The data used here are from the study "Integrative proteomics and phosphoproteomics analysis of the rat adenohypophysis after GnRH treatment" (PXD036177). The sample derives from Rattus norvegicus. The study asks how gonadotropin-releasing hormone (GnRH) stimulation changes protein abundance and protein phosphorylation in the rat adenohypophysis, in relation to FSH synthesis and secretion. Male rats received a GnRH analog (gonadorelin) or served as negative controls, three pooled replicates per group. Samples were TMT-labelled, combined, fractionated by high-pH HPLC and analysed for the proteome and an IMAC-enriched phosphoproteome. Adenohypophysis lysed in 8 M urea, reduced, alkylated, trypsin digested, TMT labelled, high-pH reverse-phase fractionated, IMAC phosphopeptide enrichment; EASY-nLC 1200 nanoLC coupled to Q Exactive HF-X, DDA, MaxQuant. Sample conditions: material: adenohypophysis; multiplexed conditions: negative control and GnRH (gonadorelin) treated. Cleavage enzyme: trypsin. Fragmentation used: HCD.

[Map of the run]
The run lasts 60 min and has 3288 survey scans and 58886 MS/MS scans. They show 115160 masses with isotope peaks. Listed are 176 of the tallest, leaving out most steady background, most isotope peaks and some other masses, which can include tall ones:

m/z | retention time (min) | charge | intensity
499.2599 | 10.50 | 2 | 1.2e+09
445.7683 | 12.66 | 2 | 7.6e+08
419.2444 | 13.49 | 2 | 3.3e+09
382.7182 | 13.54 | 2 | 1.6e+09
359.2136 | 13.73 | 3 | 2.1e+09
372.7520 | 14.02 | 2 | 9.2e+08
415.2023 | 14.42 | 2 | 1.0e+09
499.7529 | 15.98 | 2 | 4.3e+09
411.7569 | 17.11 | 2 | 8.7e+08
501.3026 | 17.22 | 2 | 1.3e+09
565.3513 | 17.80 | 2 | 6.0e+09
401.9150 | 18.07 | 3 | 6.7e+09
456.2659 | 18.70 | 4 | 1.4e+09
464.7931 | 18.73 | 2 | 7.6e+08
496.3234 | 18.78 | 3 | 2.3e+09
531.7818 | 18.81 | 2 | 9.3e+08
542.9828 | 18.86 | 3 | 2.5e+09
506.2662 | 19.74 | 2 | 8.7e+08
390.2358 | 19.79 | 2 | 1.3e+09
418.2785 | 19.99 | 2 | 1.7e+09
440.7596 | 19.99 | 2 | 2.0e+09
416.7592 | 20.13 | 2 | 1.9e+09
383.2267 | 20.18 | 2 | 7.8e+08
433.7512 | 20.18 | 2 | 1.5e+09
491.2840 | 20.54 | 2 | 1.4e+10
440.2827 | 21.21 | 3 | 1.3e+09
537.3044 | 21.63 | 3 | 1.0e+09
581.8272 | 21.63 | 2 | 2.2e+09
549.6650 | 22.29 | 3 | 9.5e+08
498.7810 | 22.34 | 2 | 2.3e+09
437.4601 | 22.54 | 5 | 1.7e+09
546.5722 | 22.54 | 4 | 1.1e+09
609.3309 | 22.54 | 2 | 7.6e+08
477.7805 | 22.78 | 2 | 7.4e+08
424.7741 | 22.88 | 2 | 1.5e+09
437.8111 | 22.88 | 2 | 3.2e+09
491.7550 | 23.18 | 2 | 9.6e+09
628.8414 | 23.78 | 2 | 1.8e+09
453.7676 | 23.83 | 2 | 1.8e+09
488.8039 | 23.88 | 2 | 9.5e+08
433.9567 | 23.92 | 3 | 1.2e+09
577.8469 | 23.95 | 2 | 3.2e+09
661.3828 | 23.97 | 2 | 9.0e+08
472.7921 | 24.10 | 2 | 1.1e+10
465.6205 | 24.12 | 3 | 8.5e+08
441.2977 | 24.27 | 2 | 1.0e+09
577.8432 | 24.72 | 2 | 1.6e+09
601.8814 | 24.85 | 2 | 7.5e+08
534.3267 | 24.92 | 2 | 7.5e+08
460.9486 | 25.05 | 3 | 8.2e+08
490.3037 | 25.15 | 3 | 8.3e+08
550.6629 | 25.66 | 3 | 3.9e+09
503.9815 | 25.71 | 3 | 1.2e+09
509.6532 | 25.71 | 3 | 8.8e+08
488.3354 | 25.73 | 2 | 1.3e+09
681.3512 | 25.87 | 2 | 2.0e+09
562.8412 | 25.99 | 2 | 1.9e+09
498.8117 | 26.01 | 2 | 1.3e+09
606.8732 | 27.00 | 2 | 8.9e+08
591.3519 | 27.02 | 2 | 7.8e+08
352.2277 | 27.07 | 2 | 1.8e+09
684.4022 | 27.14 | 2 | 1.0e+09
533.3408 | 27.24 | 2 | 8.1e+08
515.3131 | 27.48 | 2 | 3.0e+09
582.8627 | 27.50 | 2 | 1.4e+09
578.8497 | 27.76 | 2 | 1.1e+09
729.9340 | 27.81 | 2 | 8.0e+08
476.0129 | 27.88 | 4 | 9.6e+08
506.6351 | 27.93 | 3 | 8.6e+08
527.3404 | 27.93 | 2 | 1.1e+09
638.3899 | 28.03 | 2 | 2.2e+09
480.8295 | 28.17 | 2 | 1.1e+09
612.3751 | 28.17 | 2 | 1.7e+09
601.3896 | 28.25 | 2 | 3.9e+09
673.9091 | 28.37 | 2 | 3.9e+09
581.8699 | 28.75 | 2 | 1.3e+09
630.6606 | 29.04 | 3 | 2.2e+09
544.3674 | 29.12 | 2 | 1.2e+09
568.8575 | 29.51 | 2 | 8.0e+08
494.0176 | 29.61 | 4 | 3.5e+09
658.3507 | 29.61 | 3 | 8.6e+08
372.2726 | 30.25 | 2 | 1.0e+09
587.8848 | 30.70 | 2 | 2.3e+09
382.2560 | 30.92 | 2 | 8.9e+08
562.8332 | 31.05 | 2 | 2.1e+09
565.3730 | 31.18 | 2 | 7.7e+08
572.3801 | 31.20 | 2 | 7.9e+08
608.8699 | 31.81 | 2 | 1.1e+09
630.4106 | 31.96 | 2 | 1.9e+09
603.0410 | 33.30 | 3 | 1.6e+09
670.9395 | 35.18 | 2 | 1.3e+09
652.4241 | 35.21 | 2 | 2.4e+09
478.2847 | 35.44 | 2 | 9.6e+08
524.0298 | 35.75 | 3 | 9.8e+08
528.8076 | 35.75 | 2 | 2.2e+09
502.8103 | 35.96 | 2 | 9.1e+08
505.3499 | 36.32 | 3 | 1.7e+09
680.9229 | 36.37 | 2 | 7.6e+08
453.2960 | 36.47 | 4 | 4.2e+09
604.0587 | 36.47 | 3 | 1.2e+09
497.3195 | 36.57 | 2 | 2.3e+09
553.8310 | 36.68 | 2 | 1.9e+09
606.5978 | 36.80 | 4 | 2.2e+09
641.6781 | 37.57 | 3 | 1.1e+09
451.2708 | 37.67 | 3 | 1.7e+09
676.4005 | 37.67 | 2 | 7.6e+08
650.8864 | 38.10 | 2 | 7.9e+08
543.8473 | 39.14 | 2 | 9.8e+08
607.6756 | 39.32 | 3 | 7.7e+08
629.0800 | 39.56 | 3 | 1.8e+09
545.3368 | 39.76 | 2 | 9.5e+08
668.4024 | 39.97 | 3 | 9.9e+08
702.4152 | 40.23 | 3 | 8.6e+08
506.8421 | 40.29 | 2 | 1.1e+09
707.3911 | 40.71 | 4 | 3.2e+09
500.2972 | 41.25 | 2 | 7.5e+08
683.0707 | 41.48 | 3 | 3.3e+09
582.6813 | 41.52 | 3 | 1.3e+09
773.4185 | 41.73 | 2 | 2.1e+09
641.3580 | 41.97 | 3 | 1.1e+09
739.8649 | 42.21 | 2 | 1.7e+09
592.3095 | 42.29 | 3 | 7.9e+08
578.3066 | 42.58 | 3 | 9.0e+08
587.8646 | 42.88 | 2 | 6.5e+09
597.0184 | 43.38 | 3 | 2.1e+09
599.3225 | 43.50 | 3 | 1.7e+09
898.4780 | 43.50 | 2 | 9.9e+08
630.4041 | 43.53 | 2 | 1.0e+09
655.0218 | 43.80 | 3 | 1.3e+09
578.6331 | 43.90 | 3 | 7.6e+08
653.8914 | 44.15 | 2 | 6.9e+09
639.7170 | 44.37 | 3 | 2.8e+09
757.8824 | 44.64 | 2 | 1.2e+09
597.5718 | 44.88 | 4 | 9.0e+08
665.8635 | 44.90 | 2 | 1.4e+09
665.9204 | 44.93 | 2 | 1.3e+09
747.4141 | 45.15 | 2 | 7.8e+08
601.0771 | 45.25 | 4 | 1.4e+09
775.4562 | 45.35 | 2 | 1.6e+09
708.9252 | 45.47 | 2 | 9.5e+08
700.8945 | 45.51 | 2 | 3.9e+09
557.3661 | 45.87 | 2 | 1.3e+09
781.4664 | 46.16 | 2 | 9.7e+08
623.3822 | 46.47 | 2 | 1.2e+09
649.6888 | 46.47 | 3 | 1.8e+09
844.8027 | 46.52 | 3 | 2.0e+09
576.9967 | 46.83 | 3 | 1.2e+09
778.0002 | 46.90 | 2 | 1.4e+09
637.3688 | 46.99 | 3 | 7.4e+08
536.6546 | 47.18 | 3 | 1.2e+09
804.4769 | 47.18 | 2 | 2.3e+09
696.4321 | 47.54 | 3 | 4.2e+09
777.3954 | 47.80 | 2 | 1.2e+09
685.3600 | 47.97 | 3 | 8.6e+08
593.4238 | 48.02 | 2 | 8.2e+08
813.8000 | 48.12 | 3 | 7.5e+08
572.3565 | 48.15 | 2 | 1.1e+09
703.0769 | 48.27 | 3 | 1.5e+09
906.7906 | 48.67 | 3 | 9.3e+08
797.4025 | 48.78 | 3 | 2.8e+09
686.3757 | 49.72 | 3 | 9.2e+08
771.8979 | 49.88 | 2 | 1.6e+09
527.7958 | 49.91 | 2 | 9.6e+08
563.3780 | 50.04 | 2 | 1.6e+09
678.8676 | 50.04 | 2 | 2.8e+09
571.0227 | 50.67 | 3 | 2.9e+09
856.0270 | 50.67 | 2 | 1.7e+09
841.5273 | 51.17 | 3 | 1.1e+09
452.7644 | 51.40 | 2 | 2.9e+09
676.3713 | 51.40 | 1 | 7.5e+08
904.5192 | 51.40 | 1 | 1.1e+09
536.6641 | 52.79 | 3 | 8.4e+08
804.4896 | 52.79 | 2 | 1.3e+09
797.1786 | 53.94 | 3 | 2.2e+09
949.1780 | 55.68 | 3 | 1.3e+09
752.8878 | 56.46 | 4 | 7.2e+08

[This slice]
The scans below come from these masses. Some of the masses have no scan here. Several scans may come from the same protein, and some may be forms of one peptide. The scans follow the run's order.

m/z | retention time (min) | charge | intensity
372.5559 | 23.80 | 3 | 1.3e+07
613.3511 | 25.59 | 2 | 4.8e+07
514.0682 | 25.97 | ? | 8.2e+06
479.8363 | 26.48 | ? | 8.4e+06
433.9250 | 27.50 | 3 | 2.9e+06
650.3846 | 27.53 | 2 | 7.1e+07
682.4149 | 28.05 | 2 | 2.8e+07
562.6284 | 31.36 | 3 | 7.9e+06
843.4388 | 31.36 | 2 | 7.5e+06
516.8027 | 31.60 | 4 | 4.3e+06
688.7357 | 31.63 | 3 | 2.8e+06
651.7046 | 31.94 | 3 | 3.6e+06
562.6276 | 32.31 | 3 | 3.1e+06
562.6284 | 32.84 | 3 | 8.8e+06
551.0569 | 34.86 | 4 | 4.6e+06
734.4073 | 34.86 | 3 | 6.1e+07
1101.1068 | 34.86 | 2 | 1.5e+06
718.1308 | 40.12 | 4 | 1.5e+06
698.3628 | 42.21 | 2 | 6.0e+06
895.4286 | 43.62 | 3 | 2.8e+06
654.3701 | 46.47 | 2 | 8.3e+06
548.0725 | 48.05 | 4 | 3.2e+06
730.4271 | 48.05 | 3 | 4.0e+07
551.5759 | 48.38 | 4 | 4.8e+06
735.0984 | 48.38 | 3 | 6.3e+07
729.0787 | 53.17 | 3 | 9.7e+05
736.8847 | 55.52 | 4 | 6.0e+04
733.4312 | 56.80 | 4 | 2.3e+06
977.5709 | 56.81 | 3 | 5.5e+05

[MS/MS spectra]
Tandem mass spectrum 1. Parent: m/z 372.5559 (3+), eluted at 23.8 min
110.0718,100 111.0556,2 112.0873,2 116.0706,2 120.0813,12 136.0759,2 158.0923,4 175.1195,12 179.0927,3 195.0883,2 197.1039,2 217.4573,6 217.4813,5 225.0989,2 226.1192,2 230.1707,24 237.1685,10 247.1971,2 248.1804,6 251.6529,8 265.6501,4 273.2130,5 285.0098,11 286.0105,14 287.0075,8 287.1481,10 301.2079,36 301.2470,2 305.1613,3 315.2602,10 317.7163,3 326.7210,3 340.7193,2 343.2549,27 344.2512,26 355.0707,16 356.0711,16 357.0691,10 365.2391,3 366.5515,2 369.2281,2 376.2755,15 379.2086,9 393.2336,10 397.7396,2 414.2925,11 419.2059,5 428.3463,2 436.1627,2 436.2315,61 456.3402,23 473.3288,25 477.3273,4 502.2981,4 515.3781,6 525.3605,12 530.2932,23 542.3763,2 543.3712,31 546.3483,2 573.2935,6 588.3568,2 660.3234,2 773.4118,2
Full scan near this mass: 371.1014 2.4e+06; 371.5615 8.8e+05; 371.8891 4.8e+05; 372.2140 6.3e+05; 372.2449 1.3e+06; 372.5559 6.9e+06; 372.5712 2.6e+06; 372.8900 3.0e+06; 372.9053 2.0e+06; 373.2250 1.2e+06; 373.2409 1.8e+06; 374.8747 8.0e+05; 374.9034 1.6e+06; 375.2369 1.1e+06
Matches: {"(+229.16)-ILSHGGFR": "99%"}
Peak identities: 110.07 = H immonium | 436.23 = y4 | 543.37 = b3 | 343.25 = b1 | 230.17 = whole tag | 456.34 = b2 | 525.36 = b3-18 | 175.12 = y1 | 120.08 = F immonium | 287.15 = y5^2 | 315.26 = a1 | 379.21 = y3 | 573.29 = y5 | 515.38 = a3 | 419.21 = y4-17 | 158.09 = y1-17 | 305.16 = y2-17 | 340.72 = b4^2 | 112.09 = R-17 immonium | 660.32 = y6 | 369.23 = b5^2 | 197.10 = int SH-28 | 366.55 = parent-18^3 | 428.35 = a2 | 397.74 = b6^2 | 195.09 = int HG | 773.41 = y7 | 225.10 = int SH

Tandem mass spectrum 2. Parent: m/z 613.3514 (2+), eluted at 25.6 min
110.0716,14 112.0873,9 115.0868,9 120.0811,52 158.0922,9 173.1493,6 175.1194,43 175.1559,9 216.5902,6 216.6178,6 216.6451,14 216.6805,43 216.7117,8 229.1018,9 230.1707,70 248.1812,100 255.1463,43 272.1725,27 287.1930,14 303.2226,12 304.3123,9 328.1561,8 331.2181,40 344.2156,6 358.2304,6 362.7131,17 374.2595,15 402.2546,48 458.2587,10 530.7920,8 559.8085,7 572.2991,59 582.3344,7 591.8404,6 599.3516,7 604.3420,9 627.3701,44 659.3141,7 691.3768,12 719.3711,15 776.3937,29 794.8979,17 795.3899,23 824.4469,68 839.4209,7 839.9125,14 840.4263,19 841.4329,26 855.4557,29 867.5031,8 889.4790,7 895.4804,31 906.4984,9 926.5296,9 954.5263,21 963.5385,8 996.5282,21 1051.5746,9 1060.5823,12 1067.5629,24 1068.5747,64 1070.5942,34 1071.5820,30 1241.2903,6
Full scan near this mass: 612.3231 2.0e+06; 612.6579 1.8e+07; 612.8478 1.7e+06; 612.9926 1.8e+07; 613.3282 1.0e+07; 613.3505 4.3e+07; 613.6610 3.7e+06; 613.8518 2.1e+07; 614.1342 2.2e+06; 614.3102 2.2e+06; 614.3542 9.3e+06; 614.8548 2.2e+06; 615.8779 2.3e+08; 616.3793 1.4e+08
Matches: {"(+229.16)-TAPGAPMVPR": "99%"}
Peak identities: 230.17 = whole tag | 824.45 = y8 | 402.25 = b2 | 627.37 = b5 | 255.15 = y2-17 | 175.12 = y1 | 331.22 = b1 | 895.48 = y9 | 855.46 = b7 | 272.17 = y2 | 954.53 = b8 | 374.26 = a2 | 303.22 = a1 | 112.09 = R-17 immonium | 926.53 = a8 | 604.34 = parent-18^2 | 158.09 = y1-17 | 1051.57 = b9

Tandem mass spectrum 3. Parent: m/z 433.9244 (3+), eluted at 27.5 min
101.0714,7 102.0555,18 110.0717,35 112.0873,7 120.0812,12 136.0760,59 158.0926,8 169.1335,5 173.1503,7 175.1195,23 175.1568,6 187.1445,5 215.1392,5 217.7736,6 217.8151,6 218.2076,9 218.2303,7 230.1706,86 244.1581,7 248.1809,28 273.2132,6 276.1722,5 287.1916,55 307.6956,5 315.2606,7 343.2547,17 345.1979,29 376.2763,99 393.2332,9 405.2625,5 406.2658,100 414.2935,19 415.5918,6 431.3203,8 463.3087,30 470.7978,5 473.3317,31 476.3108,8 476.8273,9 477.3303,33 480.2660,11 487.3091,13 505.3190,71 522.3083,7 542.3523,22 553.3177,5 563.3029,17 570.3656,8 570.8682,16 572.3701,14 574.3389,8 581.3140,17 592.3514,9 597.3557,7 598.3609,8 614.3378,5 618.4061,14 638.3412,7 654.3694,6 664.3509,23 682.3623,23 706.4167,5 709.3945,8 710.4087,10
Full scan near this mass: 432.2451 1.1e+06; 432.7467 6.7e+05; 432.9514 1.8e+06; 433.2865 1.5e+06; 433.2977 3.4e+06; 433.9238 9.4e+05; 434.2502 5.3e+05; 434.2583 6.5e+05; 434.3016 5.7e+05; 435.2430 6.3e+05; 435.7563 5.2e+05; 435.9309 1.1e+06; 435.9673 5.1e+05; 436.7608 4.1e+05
Matches: {"(+229.16)-YSTTLEK(+229.16)": "98%"}
Peak identities: 376.28 = y1 | 230.17 = whole tag | 505.32 = y2 | 136.08 = Y immonium | 664.35 = b4-18 | 682.36 = b4 | 102.06 = E immonium | 581.31 = b3 | 563.30 = b3-18 | 618.41 = y3 | 487.31 = y2-18 | 480.27 = b2 | 393.23 = b1 | 244.16 = y2-18^2 | 654.37 = a4 | 553.32 = a3

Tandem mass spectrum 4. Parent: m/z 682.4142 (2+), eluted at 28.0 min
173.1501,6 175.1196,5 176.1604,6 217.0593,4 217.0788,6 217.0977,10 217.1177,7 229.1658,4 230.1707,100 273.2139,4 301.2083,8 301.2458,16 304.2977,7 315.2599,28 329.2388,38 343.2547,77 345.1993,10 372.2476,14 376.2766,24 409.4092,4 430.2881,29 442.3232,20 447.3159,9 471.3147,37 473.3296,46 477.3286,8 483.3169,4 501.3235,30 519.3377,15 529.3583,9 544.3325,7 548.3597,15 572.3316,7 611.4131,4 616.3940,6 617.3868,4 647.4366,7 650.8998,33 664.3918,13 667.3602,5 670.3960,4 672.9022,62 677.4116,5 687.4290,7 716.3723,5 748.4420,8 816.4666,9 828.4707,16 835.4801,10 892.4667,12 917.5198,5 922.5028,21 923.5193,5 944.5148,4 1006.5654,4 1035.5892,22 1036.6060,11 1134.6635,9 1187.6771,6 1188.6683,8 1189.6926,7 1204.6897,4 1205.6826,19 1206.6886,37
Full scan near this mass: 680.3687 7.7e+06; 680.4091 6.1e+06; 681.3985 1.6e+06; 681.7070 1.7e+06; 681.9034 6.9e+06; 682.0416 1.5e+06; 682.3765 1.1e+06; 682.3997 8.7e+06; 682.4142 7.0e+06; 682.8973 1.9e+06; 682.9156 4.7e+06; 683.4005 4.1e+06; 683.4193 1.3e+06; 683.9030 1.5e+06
Matches: {"(+229.16)-VLSSAETAK(+229.16)": "99%"}
Peak identities: 230.17 = whole tag | 329.24 = b1 | 430.29 = y2-17 | 376.28 = y1 | 1035.59 = y8 | 922.50 = y7 | 442.32 = b2 | 301.25 = a1 | 548.36 = y3 | 835.48 = y6 | 529.36 = b3 | 816.47 = b6 | 447.32 = y2 | 748.44 = y5 | 687.43 = b5 | 616.39 = b4 | 677.41 = y4 | 917.52 = b7

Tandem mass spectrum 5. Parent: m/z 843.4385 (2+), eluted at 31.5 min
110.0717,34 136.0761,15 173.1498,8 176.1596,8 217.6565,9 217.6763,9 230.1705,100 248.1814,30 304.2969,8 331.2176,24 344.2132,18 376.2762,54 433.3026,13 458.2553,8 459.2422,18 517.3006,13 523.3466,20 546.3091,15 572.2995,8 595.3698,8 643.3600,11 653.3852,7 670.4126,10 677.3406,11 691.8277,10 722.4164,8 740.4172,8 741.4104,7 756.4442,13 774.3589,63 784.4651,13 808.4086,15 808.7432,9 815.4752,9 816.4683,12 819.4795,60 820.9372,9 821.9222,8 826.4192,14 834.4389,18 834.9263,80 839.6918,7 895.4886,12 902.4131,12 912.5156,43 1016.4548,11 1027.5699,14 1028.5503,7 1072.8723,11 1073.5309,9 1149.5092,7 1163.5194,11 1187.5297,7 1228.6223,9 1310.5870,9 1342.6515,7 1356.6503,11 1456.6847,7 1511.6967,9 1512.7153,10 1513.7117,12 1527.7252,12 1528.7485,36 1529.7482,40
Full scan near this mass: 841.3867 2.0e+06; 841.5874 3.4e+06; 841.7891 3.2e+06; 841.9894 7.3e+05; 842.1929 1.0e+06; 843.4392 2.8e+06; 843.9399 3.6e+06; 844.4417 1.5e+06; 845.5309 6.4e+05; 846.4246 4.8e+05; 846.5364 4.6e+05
Matches: {"(+229.16)-NNNSN(+0.98)QNFFK(+229.16)": "99%"}
Peak identities: 230.17 = whole tag | 834.93 = parent-17^2 | 774.36 = b5 | 376.28 = y1 | 912.52 = y5 | 523.35 = y2 | 344.21 = b1 | 834.44 = parent-18^2 | 784.47 = y4 | 902.41 = b6 | 895.49 = y5-17 | 1016.45 = b7 | 1163.52 = b8 | 670.41 = y3 | 1310.59 = b9 | 1228.62 = y8 | 572.30 = b3 | 458.26 = b2 | 1342.65 = y9 | 653.39 = y3-17

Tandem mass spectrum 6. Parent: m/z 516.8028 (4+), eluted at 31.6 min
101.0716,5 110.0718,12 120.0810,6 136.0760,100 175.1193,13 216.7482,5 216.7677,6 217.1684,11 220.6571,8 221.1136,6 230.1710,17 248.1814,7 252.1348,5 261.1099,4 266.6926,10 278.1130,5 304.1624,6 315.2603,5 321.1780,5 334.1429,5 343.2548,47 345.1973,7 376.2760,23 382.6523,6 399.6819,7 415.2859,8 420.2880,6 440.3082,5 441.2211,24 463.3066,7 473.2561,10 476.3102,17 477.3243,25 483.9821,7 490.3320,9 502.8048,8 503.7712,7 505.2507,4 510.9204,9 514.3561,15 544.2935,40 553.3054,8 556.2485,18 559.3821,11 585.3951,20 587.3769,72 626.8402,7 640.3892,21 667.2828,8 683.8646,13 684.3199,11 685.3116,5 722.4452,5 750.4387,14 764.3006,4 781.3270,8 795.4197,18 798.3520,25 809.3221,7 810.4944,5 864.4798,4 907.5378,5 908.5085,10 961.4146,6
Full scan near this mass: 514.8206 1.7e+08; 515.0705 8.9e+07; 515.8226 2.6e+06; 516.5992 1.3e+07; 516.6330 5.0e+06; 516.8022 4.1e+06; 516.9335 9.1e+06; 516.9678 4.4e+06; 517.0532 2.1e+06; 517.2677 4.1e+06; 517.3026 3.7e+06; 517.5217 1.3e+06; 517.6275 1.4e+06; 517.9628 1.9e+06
Matches: {"K(+229.16)GVAINFVTEEDK(+229.16)R": "98%"}
Peak identities: 544.29 = y7-18^2 | 585.40 = b4 | 230.17 = whole tag | 514.36 = b3 | 175.12 = y1 | 683.86 = y9^2 | 266.69 = y2^2 | 553.31 = y7^2 | 415.29 = b2 | 503.77 = y6^2 | 626.84 = y8^2 | 120.08 = F immonium

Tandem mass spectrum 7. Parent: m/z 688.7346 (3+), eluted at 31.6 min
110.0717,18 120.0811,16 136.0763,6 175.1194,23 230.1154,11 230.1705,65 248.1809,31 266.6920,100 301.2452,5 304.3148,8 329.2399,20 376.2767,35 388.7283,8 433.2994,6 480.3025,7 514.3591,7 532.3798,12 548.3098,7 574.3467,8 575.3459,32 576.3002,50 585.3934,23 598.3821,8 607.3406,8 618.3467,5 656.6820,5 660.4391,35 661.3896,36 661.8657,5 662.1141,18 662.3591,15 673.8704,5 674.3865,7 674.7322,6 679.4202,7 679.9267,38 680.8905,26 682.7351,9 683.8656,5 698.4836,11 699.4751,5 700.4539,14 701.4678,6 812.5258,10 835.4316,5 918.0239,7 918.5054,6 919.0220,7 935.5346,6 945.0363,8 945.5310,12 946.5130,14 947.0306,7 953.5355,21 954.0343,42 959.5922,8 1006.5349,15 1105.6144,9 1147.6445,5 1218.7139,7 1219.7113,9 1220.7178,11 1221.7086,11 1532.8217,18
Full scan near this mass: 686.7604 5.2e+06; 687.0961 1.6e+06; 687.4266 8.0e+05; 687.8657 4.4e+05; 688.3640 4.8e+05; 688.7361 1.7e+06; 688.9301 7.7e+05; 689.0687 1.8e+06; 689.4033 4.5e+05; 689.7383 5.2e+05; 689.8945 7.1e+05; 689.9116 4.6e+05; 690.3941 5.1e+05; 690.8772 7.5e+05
The same neutral mass as scan 6, in a different charge state and at about the same time. Recurring here: scan 6's b3, b4, y1, y2^2 and y9^2.
Matches: {"K(+229.16)GVAINFVTEEDK(+229.16)R": "65%", "(+229.16)-KGVAINFVTEEDK(+229.16)R": "25%"}
Positional isomers that this scan does not fully resolve.
Peak identities (first sequence): 266.69 = y2^2 | 230.17 = whole tag | 585.39 = b4 | 175.12 = y1 | 1532.82 = b12 | 120.08 = F immonium | 1006.53 = y6 | 532.38 = y2 | 945.53 = b13^2 | 698.48 = b5 | 812.53 = b6 | 682.74 = parent-18^3 | 1105.61 = y7 | 388.73 = y4^2 | 959.59 = b7 | 514.36 = b3 | 480.30 = b7^2 | 683.87 = y9^2

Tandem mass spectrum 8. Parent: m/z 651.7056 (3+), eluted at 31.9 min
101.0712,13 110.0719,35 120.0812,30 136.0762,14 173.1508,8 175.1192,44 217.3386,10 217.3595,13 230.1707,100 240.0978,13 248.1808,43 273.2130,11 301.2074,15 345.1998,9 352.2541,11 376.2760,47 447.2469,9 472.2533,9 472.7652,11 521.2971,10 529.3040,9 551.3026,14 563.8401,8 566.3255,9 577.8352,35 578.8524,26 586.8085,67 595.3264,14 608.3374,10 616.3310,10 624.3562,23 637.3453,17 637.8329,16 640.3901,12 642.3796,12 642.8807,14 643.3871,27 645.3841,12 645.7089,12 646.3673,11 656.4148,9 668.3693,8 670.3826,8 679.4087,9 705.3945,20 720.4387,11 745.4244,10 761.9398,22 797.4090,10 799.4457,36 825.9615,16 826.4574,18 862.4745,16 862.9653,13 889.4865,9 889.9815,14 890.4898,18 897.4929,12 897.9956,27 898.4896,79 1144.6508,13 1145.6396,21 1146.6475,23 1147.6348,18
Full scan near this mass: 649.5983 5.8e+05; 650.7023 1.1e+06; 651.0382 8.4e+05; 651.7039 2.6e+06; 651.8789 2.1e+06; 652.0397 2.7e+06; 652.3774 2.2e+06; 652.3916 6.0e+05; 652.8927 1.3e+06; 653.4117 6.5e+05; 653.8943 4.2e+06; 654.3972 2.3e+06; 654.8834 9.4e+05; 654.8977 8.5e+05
Matches: {"(+229.16)-AYGFEK(+229.16)PSAIQQR": "99%"}
Peak identities: 230.17 = whole tag | 175.12 = y1 | 799.45 = y7 | 577.84 = b6^2 | 120.08 = F immonium | 643.39 = y9^2 | 578.85 = y8^2 | 761.94 = b10^2 | 705.39 = b9^2 | 890.49 = b12^2 iso1 | 826.46 = b11^2 iso1 | 825.96 = b11^2 | 301.21 = b1 | 136.08 = Y immonium | 889.98 = b12^2 | 101.07 = Q immonium | 645.71 = parent-18^3 | 273.21 = a1 | 745.42 = y11^2 | 797.41 = b5 | 521.30 = b3 | 668.37 = b4

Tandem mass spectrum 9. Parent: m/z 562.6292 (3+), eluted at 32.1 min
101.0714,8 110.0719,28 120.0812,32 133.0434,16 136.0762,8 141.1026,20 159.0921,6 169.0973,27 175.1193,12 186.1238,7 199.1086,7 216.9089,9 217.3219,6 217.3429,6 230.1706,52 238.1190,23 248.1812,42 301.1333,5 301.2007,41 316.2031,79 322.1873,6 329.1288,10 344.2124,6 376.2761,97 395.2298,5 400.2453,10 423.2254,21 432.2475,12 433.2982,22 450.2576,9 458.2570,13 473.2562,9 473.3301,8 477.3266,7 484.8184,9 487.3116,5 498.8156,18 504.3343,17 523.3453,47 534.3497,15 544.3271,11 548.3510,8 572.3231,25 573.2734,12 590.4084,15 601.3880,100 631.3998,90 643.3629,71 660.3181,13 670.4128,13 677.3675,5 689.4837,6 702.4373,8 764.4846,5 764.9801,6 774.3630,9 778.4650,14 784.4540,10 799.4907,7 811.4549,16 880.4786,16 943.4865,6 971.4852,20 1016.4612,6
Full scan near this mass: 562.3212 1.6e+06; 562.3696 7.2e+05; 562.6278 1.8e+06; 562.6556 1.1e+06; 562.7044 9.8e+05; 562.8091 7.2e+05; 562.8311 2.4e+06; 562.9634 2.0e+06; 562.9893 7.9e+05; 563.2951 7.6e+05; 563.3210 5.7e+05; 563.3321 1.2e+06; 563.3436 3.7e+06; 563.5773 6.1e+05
The same neutral mass as scan 5, in a different charge state. A modification may sit on another residue here, which would move the fragments between the two sites. The peaks in common include scan 5's b1, b2, b5, b7, y1, y2, y3 and y4.
Matches: {"(+229.16)-NNN(+0.98)SNQNFFK(+229.16)": "95%"}
Peak identities: 376.28 = y1 | 230.17 = whole tag | 523.35 = y2 | 120.08 = F immonium | 660.32 = b4 | 670.41 = y3 | 458.26 = b2 | 784.45 = y4 | 774.36 = b5 | 101.07 = Q immonium | 344.21 = b1 | 1016.46 = b7

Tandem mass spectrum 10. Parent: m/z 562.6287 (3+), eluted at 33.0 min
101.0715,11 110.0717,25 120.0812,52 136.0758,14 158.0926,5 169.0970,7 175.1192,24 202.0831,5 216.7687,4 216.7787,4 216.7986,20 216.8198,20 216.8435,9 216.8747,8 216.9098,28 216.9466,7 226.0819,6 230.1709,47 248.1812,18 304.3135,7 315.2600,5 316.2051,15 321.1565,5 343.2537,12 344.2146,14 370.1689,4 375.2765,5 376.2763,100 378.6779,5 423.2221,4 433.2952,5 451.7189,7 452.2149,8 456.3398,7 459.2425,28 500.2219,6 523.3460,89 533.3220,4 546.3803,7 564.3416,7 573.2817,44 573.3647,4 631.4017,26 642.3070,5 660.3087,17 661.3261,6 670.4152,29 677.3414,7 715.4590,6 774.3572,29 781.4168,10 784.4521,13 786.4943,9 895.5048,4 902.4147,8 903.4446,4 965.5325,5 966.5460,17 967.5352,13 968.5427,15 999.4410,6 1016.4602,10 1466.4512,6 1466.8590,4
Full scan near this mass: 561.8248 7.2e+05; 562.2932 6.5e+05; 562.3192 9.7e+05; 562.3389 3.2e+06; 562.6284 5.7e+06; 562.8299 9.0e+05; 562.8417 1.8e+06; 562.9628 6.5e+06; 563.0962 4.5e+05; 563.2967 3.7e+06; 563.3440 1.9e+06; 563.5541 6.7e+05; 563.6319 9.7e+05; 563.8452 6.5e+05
The same precursor as scan 9. A modification may sit on another residue here, which would move the fragments between the two sites. Recurring here: scan 9's b1, b4, b5, b7, y1, y2, y3 and y4.
Matches: {"(+229.16)-NN(+0.98)NSNQNFFK(+229.16)": "95%"}
Peak identities: 376.28 = y1 | 523.35 = y2 | 120.08 = F immonium | 230.17 = whole tag | 573.28 = b3 | 670.42 = y3 | 774.36 = b5 | 459.24 = b2 | 660.31 = b4 | 344.21 = b1 | 784.45 = y4 | 101.07 = Q immonium | 1016.46 = b7 | 902.41 = b6 | 999.44 = b7-17 | 642.31 = b4-18 | 202.08 = int NS | 895.50 = y5-17

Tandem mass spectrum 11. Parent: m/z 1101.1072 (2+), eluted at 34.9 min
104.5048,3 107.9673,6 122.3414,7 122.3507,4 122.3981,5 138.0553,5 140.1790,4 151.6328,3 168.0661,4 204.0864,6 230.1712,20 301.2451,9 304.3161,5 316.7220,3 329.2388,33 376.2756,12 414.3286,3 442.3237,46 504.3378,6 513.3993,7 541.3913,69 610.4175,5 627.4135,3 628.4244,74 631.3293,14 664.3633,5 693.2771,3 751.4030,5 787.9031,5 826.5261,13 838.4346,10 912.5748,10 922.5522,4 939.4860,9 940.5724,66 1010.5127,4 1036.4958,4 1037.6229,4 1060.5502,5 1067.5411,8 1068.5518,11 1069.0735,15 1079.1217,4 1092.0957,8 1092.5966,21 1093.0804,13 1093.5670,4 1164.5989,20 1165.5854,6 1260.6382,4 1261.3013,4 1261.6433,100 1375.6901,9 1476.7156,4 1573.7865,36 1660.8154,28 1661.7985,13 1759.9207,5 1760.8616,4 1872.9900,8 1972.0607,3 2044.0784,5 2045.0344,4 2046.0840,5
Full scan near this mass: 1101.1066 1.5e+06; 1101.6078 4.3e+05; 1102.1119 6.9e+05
Matches: {"(+229.16)-VLVSPTNPPGATSSC(+57.02)QK(+229.16)": "99%"}
Peak identities: 1261.64 = y10 | 628.42 = b4 | 541.39 = b3 | 940.57 = b7 | 442.32 = b2 | 1573.79 = y13 | 329.24 = b1 | 1660.82 = y14 | 1092.60 = parent-17^2 | 230.17 = whole tag | 1164.60 = y9 | 631.33 = y10^2 | 826.53 = b6 | 376.28 = y1 | 912.57 = a7 | 838.43 = y5 | 1375.69 = y11 | 939.49 = y6 | 301.25 = a1 | 1872.99 = y16 | 1067.54 = y8 | 1092.10 = parent-18^2 | 513.40 = a3 | 504.34 = y2 | 751.40 = y4 | 610.42 = b4-18 | 664.36 = y3 | 922.55 = b7-18 | 1037.62 = b8 | 1476.72 = y12 | 1010.51 = y7 | 414.33 = a2

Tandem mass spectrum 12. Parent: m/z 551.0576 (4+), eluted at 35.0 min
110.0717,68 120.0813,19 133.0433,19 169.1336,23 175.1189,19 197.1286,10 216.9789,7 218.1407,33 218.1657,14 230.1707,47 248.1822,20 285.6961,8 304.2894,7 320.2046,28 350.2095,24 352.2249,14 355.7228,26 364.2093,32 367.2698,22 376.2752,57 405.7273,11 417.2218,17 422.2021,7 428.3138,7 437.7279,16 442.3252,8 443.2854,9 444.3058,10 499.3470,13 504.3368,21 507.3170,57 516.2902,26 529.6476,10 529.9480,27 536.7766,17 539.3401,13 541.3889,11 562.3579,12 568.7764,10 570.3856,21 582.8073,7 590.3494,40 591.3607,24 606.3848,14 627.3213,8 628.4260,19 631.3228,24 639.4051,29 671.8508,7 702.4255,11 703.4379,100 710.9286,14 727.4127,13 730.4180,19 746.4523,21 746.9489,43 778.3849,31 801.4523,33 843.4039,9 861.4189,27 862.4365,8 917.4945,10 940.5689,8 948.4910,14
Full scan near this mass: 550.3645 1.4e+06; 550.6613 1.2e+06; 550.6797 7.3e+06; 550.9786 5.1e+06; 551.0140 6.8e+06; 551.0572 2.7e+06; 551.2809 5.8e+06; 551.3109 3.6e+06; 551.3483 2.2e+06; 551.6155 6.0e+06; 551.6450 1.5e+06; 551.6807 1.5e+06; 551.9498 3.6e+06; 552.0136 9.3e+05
The same neutral mass as scan 11, in a different charge state and at about the same time. Shared peaks include that scan's b2, b3, b4, b7, y1, y2 and y10^2.
Matches: {"(+229.16)-VLVSPTNPPGATSSC(+57.02)QK(+229.16)": "90%"}
Peak identities: 376.28 = y1 | 230.17 = whole tag | 778.38 = y13-18^2 | 631.32 = y10^2 | 504.34 = y2 | 133.04 = C(cam) immonium | 628.43 = b4 | 541.39 = b3 | 940.57 = b7 | 442.33 = b2 | 582.81 = y9^2
Another precursor seems to contribute: (+229.16)-VNFHM(+15.99)FDVGGQR (3+, m/z 551.28): 175.12 = y1 | 417.22 = y4 | 443.29 = b2 | 516.29 = y5 | 590.35 = b3 | 727.41 = b4

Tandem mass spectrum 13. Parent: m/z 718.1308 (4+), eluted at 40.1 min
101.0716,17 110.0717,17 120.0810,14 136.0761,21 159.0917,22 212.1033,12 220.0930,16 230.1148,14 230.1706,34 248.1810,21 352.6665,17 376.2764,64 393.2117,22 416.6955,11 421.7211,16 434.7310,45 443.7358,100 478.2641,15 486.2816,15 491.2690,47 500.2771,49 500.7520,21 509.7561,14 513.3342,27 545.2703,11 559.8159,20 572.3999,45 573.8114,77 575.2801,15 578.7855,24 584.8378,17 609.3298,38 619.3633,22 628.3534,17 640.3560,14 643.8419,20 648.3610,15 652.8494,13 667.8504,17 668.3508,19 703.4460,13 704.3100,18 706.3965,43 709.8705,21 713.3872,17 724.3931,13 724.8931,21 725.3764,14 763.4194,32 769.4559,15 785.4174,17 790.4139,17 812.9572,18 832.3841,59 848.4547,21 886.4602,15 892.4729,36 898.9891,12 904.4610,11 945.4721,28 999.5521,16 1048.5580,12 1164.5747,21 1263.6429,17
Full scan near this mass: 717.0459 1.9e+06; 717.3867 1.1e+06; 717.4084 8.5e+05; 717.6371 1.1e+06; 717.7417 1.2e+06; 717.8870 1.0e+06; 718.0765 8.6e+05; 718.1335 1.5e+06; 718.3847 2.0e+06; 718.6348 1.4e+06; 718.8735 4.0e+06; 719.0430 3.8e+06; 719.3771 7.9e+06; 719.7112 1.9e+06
Matches: {"(+229.16)-CQNEQLQTAVTQQASQIQQHK(+229.16)": "99%"}
Peak identities: 376.28 = y1 | 832.38 = b5 | 230.17 = whole tag | 763.42 = y11^2 | 945.47 = b6 | 513.33 = y2 | 848.45 = y13^2 | 812.96 = y12^2 | 704.31 = b4 | 101.07 = Q immonium | 584.84 = y8^2 | 110.07 = H immonium | 575.28 = b3 | 769.46 = y4 | 640.36 = y9-17^2 | 898.99 = y14^2

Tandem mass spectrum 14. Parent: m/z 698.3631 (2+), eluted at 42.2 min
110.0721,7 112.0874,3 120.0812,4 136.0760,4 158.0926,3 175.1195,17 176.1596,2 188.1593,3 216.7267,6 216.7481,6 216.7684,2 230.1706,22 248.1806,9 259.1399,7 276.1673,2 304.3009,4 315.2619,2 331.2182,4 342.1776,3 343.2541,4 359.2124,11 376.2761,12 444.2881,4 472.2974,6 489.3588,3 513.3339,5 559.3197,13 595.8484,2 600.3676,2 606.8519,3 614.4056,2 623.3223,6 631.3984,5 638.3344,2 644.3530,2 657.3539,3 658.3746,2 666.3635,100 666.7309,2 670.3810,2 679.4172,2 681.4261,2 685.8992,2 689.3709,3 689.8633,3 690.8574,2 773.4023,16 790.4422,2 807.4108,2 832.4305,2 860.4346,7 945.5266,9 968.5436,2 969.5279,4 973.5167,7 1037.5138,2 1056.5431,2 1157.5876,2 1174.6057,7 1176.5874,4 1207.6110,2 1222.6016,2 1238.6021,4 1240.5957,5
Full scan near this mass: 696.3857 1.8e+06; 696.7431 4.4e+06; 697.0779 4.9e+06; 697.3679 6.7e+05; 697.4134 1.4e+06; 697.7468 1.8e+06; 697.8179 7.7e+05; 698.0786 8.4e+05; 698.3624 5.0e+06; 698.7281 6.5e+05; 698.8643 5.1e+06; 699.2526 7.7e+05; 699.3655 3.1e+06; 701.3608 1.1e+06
Matches: {"(+229.16)-ELWDSIM(+15.99)TR": "99%"}
Peak identities: 666.36 = parent-64^2 | 230.17 = whole tag | 175.12 = y1 | 773.40 = b4 | 559.32 = y5-64 | 359.21 = b1 | 945.53 = a6 | 973.52 = b6 | 259.14 = y2-17 | 860.43 = b5 | 472.30 = b2 | 623.32 = y5 | 331.22 = a1 | 158.09 = y1-17 | 112.09 = R-17 immonium | 276.17 = y2 | 1037.51 = y8 | 658.37 = b3

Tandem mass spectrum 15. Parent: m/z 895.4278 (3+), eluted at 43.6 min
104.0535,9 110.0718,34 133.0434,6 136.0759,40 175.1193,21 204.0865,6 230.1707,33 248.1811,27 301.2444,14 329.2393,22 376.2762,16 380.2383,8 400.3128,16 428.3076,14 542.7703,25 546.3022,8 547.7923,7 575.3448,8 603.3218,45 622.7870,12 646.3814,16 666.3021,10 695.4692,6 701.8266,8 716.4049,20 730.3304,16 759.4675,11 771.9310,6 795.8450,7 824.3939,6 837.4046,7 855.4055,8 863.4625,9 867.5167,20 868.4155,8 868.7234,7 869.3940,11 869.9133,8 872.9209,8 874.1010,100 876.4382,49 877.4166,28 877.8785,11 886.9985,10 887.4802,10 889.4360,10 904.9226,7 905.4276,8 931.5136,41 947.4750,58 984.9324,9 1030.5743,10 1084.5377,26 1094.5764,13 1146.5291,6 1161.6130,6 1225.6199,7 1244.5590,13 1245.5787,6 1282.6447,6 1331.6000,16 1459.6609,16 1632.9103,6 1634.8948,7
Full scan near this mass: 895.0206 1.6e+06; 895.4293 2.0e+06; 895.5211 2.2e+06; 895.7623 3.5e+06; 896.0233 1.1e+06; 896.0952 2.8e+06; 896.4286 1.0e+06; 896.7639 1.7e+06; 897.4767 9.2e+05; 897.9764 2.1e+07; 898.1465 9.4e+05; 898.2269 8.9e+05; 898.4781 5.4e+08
Matches: {"(+229.16)-VVM(+15.99)ALGDYMGASC(+57.02)HAC(+57.02)IGGTNVR": "99%"}
Peak identities: 947.48 = y9 | 876.44 = y8 | 603.32 = y6 | 931.51 = b7 | 136.08 = Y immonium | 110.07 = H immonium | 230.17 = whole tag | 1084.54 = y10 | 542.77 = y10^2 | 329.24 = b1 | 175.12 = y1 | 716.40 = y7 | 867.52 = b7-64 | 730.33 = y14^2 | 1331.60 = y12 | 1459.66 = y14 | 400.31 = a2 | 646.38 = b4 | 428.31 = b2 | 301.24 = a1 | 1244.56 = y11 | 1094.58 = b8 | 622.79 = y11^2 | 759.47 = b5 | 869.39 = b14^2 | 666.30 = y12^2 | 1030.57 = b8-64 | 104.05 = M immonium | 984.93 = b16^2 | 905.43 = b15^2 iso1 | 546.30 = y5 | 575.34 = b3 | 701.83 = y13^2 | 1225.62 = b9 | 795.85 = y15^2 | 904.92 = b15^2 | 1282.64 = b10 | 695.47 = b5-64 | 1161.61 = b9-64 | 133.04 = C(cam) immonium

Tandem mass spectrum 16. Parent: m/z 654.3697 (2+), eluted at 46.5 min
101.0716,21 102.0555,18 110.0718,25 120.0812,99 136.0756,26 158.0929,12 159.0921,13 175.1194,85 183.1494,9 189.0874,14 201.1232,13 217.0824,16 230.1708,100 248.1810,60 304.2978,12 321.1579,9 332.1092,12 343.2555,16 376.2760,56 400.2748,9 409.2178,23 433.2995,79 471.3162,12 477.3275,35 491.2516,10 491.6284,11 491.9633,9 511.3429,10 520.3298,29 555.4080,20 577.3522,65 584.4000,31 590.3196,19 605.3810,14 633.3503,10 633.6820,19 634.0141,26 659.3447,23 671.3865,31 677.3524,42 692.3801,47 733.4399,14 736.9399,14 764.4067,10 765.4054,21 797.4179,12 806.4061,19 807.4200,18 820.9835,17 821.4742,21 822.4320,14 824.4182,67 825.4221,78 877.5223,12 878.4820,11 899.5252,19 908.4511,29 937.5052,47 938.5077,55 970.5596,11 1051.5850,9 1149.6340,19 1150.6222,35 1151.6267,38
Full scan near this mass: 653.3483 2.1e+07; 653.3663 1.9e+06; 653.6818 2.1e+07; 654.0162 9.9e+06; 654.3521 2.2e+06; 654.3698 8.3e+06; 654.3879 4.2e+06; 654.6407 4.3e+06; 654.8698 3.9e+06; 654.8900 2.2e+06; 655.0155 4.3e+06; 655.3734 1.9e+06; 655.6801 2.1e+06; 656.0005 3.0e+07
Matches: {"(+229.16)-GLAIWEAYR": "98%"}
Peak identities: 230.17 = whole tag | 175.12 = y1 | 584.40 = b4 | 908.45 = y7 | 136.08 = Y immonium | 409.22 = y3 | 899.53 = b6 | 102.06 = E immonium | 159.09 = W immonium | 471.32 = b3 | 158.09 = y1-17 | 970.56 = b7 | 400.27 = b2 | 321.16 = y2-17

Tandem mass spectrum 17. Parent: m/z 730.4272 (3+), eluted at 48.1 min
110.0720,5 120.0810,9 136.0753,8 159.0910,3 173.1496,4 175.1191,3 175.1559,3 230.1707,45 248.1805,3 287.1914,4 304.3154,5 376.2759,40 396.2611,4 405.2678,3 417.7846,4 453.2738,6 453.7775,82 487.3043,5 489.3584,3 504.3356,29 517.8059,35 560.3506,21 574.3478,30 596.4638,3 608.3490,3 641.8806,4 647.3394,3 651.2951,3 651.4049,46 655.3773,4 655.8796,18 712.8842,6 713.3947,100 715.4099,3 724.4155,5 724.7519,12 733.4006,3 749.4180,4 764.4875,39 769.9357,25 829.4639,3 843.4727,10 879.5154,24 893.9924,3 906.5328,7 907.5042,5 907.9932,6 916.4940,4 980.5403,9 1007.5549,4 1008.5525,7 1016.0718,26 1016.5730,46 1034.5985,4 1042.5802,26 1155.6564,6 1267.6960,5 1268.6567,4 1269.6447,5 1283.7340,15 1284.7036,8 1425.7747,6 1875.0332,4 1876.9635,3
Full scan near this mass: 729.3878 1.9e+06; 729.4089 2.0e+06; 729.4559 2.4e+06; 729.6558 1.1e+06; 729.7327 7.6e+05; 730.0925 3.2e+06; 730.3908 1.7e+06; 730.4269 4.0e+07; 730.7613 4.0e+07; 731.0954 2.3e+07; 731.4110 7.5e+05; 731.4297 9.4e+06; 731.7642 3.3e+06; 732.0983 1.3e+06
Matches: {"(+229.16)-GFK(+229.16)DQIYDIFQK(+229.16)": "99%"}
Peak identities: 713.39 = b8^2 | 453.78 = b4^2 | 651.40 = y3 | 230.17 = whole tag | 376.28 = y1 | 764.49 = y4 | 517.81 = b5^2 | 574.35 = b6^2 | 504.34 = y2 | 1042.58 = y6 | 769.94 = b9^2 | 879.52 = y5 | 655.88 = b7^2 | 1283.73 = y8 | 724.75 = parent-17^3 | 843.47 = b10^2 | 120.08 = F immonium | 136.08 = Y immonium | 1425.77 = b8 | 1155.66 = y7 | 907.50 = b11^2 | 724.42 = parent-18^3 | 487.30 = y2-17 | 396.26 = b3^2 | 287.19 = b1 | 1034.60 = b5

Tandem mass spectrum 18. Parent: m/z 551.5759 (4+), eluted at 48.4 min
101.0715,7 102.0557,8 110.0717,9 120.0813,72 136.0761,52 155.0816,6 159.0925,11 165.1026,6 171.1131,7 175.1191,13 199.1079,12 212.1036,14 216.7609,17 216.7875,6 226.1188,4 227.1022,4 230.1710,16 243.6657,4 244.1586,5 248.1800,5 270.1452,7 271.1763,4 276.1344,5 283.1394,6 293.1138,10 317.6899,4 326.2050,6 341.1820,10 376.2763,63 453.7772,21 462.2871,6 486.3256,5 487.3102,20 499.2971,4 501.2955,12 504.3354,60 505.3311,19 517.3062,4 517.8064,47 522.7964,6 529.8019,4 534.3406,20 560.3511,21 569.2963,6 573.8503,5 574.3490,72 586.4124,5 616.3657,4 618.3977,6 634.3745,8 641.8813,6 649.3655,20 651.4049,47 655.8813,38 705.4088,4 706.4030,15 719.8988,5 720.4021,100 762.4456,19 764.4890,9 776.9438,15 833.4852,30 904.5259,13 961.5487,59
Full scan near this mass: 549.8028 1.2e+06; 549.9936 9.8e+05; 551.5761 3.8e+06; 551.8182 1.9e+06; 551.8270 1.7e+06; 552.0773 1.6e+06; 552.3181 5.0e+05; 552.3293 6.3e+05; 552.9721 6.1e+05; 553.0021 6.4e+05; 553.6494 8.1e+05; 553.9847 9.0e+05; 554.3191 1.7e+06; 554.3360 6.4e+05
Matches: {"(+229.16)-GFK(+229.16)DQIYEIFQK(+229.16)": "99%"}
Peak identities: 720.40 = b8^2 | 574.35 = b6^2 | 120.08 = F immonium | 376.28 = y1 | 504.34 = y2 | 136.08 = Y immonium | 517.81 = b5^2 | 651.40 = y3 | 655.88 = b7^2 | 453.78 = b4^2 | 487.31 = y2-17 | 505.33 = int FK(+229.16) | 230.17 = whole tag | 776.94 = b9^2 | 293.11 = int YE | 764.49 = y4 | 102.06 = E immonium | 634.37 = y3-17 | 101.07 = Q immonium | 326.21 = y3^2 | 244.16 = y2-17^2 | 276.13 = int FQ | 486.33 = y2-18 | 317.69 = y3-17^2

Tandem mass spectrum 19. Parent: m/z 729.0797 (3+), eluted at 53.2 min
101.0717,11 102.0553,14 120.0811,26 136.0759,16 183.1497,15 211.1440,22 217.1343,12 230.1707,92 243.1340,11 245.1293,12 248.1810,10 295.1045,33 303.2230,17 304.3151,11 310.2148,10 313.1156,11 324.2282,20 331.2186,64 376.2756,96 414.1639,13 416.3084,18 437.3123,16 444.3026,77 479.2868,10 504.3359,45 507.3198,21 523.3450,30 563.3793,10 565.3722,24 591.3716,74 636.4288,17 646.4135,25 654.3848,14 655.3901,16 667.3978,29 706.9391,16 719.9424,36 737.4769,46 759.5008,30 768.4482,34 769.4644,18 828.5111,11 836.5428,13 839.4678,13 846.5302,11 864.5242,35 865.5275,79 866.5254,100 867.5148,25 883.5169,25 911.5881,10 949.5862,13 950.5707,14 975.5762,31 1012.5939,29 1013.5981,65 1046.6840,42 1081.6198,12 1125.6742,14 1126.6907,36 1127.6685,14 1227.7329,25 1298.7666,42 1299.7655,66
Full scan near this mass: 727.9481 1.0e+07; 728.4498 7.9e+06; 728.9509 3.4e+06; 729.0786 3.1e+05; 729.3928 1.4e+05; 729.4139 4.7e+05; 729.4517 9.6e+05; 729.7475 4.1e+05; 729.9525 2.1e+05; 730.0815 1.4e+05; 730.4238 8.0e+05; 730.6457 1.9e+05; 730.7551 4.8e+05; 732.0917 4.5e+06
Matches: {"(+229.16)-VVFAISELEEATYQK(+229.16)": "99%"}
Peak identities: 376.28 = y1 | 230.17 = whole tag | 504.34 = y2 | 768.45 = y4 | 975.58 = b7 | 759.50 = b5 | 667.40 = y3 | 120.08 = F immonium | 646.41 = b4 | 136.08 = Y immonium | 102.06 = E immonium | 828.51 = b6-18 | 101.07 = Q immonium | 846.53 = b6

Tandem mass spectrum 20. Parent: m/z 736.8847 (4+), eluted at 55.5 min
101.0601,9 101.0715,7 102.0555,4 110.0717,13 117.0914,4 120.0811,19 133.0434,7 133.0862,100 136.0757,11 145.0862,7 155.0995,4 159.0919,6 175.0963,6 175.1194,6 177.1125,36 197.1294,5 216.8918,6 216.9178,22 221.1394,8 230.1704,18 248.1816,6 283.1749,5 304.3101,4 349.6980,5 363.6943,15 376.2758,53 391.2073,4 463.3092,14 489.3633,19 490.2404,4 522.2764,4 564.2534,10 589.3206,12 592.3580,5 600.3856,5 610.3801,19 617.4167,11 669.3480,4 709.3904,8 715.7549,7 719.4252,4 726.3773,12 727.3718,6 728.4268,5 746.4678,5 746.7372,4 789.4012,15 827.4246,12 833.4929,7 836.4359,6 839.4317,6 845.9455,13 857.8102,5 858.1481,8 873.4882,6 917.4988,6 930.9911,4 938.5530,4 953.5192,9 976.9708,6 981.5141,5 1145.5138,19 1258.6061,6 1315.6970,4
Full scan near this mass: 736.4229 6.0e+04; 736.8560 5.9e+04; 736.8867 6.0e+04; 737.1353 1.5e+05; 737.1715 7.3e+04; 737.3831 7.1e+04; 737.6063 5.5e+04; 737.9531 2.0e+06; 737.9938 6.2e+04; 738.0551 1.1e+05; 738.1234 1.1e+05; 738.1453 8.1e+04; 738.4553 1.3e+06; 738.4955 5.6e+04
Matches: no peptide assigned

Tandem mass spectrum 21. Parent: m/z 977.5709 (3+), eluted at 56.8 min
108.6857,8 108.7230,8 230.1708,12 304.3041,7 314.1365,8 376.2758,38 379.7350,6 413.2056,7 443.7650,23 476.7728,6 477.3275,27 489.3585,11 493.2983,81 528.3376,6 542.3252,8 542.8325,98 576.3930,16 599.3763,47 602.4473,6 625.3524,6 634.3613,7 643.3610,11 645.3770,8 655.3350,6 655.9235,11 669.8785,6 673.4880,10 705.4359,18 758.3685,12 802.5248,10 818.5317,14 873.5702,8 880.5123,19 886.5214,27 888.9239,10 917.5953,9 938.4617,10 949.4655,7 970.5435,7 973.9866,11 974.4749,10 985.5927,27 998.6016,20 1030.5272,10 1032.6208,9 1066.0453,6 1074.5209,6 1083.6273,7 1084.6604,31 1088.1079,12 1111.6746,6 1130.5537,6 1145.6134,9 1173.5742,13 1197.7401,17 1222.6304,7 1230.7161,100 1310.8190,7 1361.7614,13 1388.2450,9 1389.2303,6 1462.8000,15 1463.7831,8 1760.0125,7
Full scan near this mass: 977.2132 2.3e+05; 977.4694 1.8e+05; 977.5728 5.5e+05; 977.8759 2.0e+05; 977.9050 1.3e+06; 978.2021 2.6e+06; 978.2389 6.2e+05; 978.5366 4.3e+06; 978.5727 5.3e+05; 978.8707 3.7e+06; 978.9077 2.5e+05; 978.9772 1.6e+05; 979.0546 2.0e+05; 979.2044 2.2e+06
Matches: {"(+229.16)-LNTSIQVVLLSATMPTDVLEVTK(+229.16)": "99%"}
Peak identities: 1230.72 = y9 | 376.28 = y1 | 1084.66 = b8 | 886.52 = b6 | 985.59 = b7 | 477.33 = y2 | 705.44 = y4 | 1197.74 = b9 | 576.39 = y3 | 1462.80 = y11 | 818.53 = y5 | 1361.76 = y10 | 230.17 = whole tag | 917.60 = y6 | 1032.62 = y7 | 645.38 = b4 | 314.14 = int PTD | 1310.82 = b10 | 413.21 = int PTDV | 655.34 = int PTDVLE

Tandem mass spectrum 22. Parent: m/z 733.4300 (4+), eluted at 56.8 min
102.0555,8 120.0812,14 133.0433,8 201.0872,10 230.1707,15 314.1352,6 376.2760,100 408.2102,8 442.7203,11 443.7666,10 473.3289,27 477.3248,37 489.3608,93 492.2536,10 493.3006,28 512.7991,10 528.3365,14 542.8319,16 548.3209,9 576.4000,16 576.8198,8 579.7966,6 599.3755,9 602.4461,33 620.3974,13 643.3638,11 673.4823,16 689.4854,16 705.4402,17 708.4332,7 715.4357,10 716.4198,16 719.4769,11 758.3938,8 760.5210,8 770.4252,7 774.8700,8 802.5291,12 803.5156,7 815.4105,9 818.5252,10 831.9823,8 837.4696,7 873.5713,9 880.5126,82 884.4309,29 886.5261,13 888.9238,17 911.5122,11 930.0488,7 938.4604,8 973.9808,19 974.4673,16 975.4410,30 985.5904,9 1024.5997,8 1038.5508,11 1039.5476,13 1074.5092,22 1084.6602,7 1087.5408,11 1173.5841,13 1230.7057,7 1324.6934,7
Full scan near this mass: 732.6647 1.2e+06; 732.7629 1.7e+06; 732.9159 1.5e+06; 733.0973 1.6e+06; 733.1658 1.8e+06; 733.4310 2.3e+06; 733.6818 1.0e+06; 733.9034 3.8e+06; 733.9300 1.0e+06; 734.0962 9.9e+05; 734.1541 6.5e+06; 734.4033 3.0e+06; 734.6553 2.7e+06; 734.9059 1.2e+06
The same neutral mass as scan 21, at another charge and at about the same time. Shared peaks include scan 21's b7, b8, y1, y2, y3, y4, y5 and y9.
Matches: {"(+229.16)-LNTSIQVVLLSATMPTDVLEVTK(+229.16)": "90%"}
Peak identities: 376.28 = y1 | 477.32 = y2 | 705.44 = y4 | 576.40 = y3 | 230.17 = whole tag | 886.53 = b6 | 818.53 = y5 | 985.59 = b7 | 102.06 = E immonium | 1084.66 = b8 | 1230.71 = y9 | 314.14 = int PTD

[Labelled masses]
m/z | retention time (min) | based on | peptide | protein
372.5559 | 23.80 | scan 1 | (+229.16)-ILSHGGFR | Ilf2
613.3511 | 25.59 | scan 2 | (+229.16)-TAPGAPMVPR | Sart3
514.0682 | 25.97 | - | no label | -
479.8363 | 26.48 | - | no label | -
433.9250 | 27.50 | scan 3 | (+229.16)-YSTTLEK(+229.16) | Sart3
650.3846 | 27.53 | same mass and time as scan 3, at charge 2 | (+229.16)-YSTTLEK(+229.16) | Sart3
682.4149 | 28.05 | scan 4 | (+229.16)-VLSSAETAK(+229.16) | Sart3
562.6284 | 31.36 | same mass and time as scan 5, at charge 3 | (+229.16)-NNNSN(+0.98)QNFFK(+229.16) | Uso1
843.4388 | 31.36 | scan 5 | (+229.16)-NNNSN(+0.98)QNFFK(+229.16) | Uso1
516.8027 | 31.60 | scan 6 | K(+229.16)GVAINFVTEEDK(+229.16)R | Eif4a2
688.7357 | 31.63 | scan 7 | K(+229.16)GVAINFVTEEDK(+229.16)R (site uncertain) | Eif4a2
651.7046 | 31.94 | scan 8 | (+229.16)-AYGFEK(+229.16)PSAIQQR | Eif4a2 (or a close relative)
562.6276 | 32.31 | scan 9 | (+229.16)-NNN(+0.98)SNQNFFK(+229.16) | Uso1
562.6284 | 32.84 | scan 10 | (+229.16)-NN(+0.98)NSNQNFFK(+229.16) | Uso1
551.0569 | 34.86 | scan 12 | (+229.16)-VLVSPTNPPGATSSC(+57.02)QK(+229.16) | Uso1
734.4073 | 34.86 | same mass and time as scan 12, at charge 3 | (+229.16)-VLVSPTNPPGATSSC(+57.02)QK(+229.16) | Uso1
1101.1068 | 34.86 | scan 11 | (+229.16)-VLVSPTNPPGATSSC(+57.02)QK(+229.16) | Uso1
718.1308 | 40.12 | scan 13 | (+229.16)-CQNEQLQTAVTQQASQIQQHK(+229.16) | Uso1
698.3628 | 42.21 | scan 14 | (+229.16)-ELWDSIM(+15.99)TR | Sart3
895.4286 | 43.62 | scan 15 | (+229.16)-VVM(+15.99)ALGDYMGASC(+57.02)HAC(+57.02)IGGTNVR | a variant or close relative of Eif4a2
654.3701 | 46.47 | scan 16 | (+229.16)-GLAIWEAYR | Sart3
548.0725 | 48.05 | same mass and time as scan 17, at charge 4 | (+229.16)-GFK(+229.16)DQIYDIFQK(+229.16) | a variant or close relative of Eif4a2
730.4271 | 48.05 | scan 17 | (+229.16)-GFK(+229.16)DQIYDIFQK(+229.16) | a variant or close relative of Eif4a2
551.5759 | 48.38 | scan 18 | (+229.16)-GFK(+229.16)DQIYEIFQK(+229.16) | Eif4a2
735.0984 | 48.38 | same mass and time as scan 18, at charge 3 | (+229.16)-GFK(+229.16)DQIYEIFQK(+229.16) | Eif4a2
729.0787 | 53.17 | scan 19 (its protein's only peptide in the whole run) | (+229.16)-VVFAISELEEATYQK(+229.16) | Gdap2 (rests on one peptide)
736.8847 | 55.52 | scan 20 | no label | -
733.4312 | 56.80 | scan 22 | (+229.16)-LNTSIQVVLLSATMPTDVLEVTK(+229.16) | Eif4a2
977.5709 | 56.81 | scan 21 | (+229.16)-LNTSIQVVLLSATMPTDVLEVTK(+229.16) | Eif4a2

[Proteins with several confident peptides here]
- Scans 2, 3, 4, 14 and 16: 5 peptides of Spliceosome associated factor 3, U4/U6 recycling protein (Sart3, D3ZAS8). These scans cover residues 38-46, 223-231, 511-519, 810-816 and 907-916 of its 978 residues.
- Scans 5, 9, 10, 11, 12 and 13: 3 peptides of General vesicular transport factor p115 (Uso1, P41542). These scans cover residues 242-251, 289-305 and 678-698 of its 959 residues.
- Scans 6, 7, 8, 15, 17, 18, 21 and 22: 6 peptides of Eukaryotic initiation factor 4A-II (Eif4a2, Q5RKI1) or of its close relatives.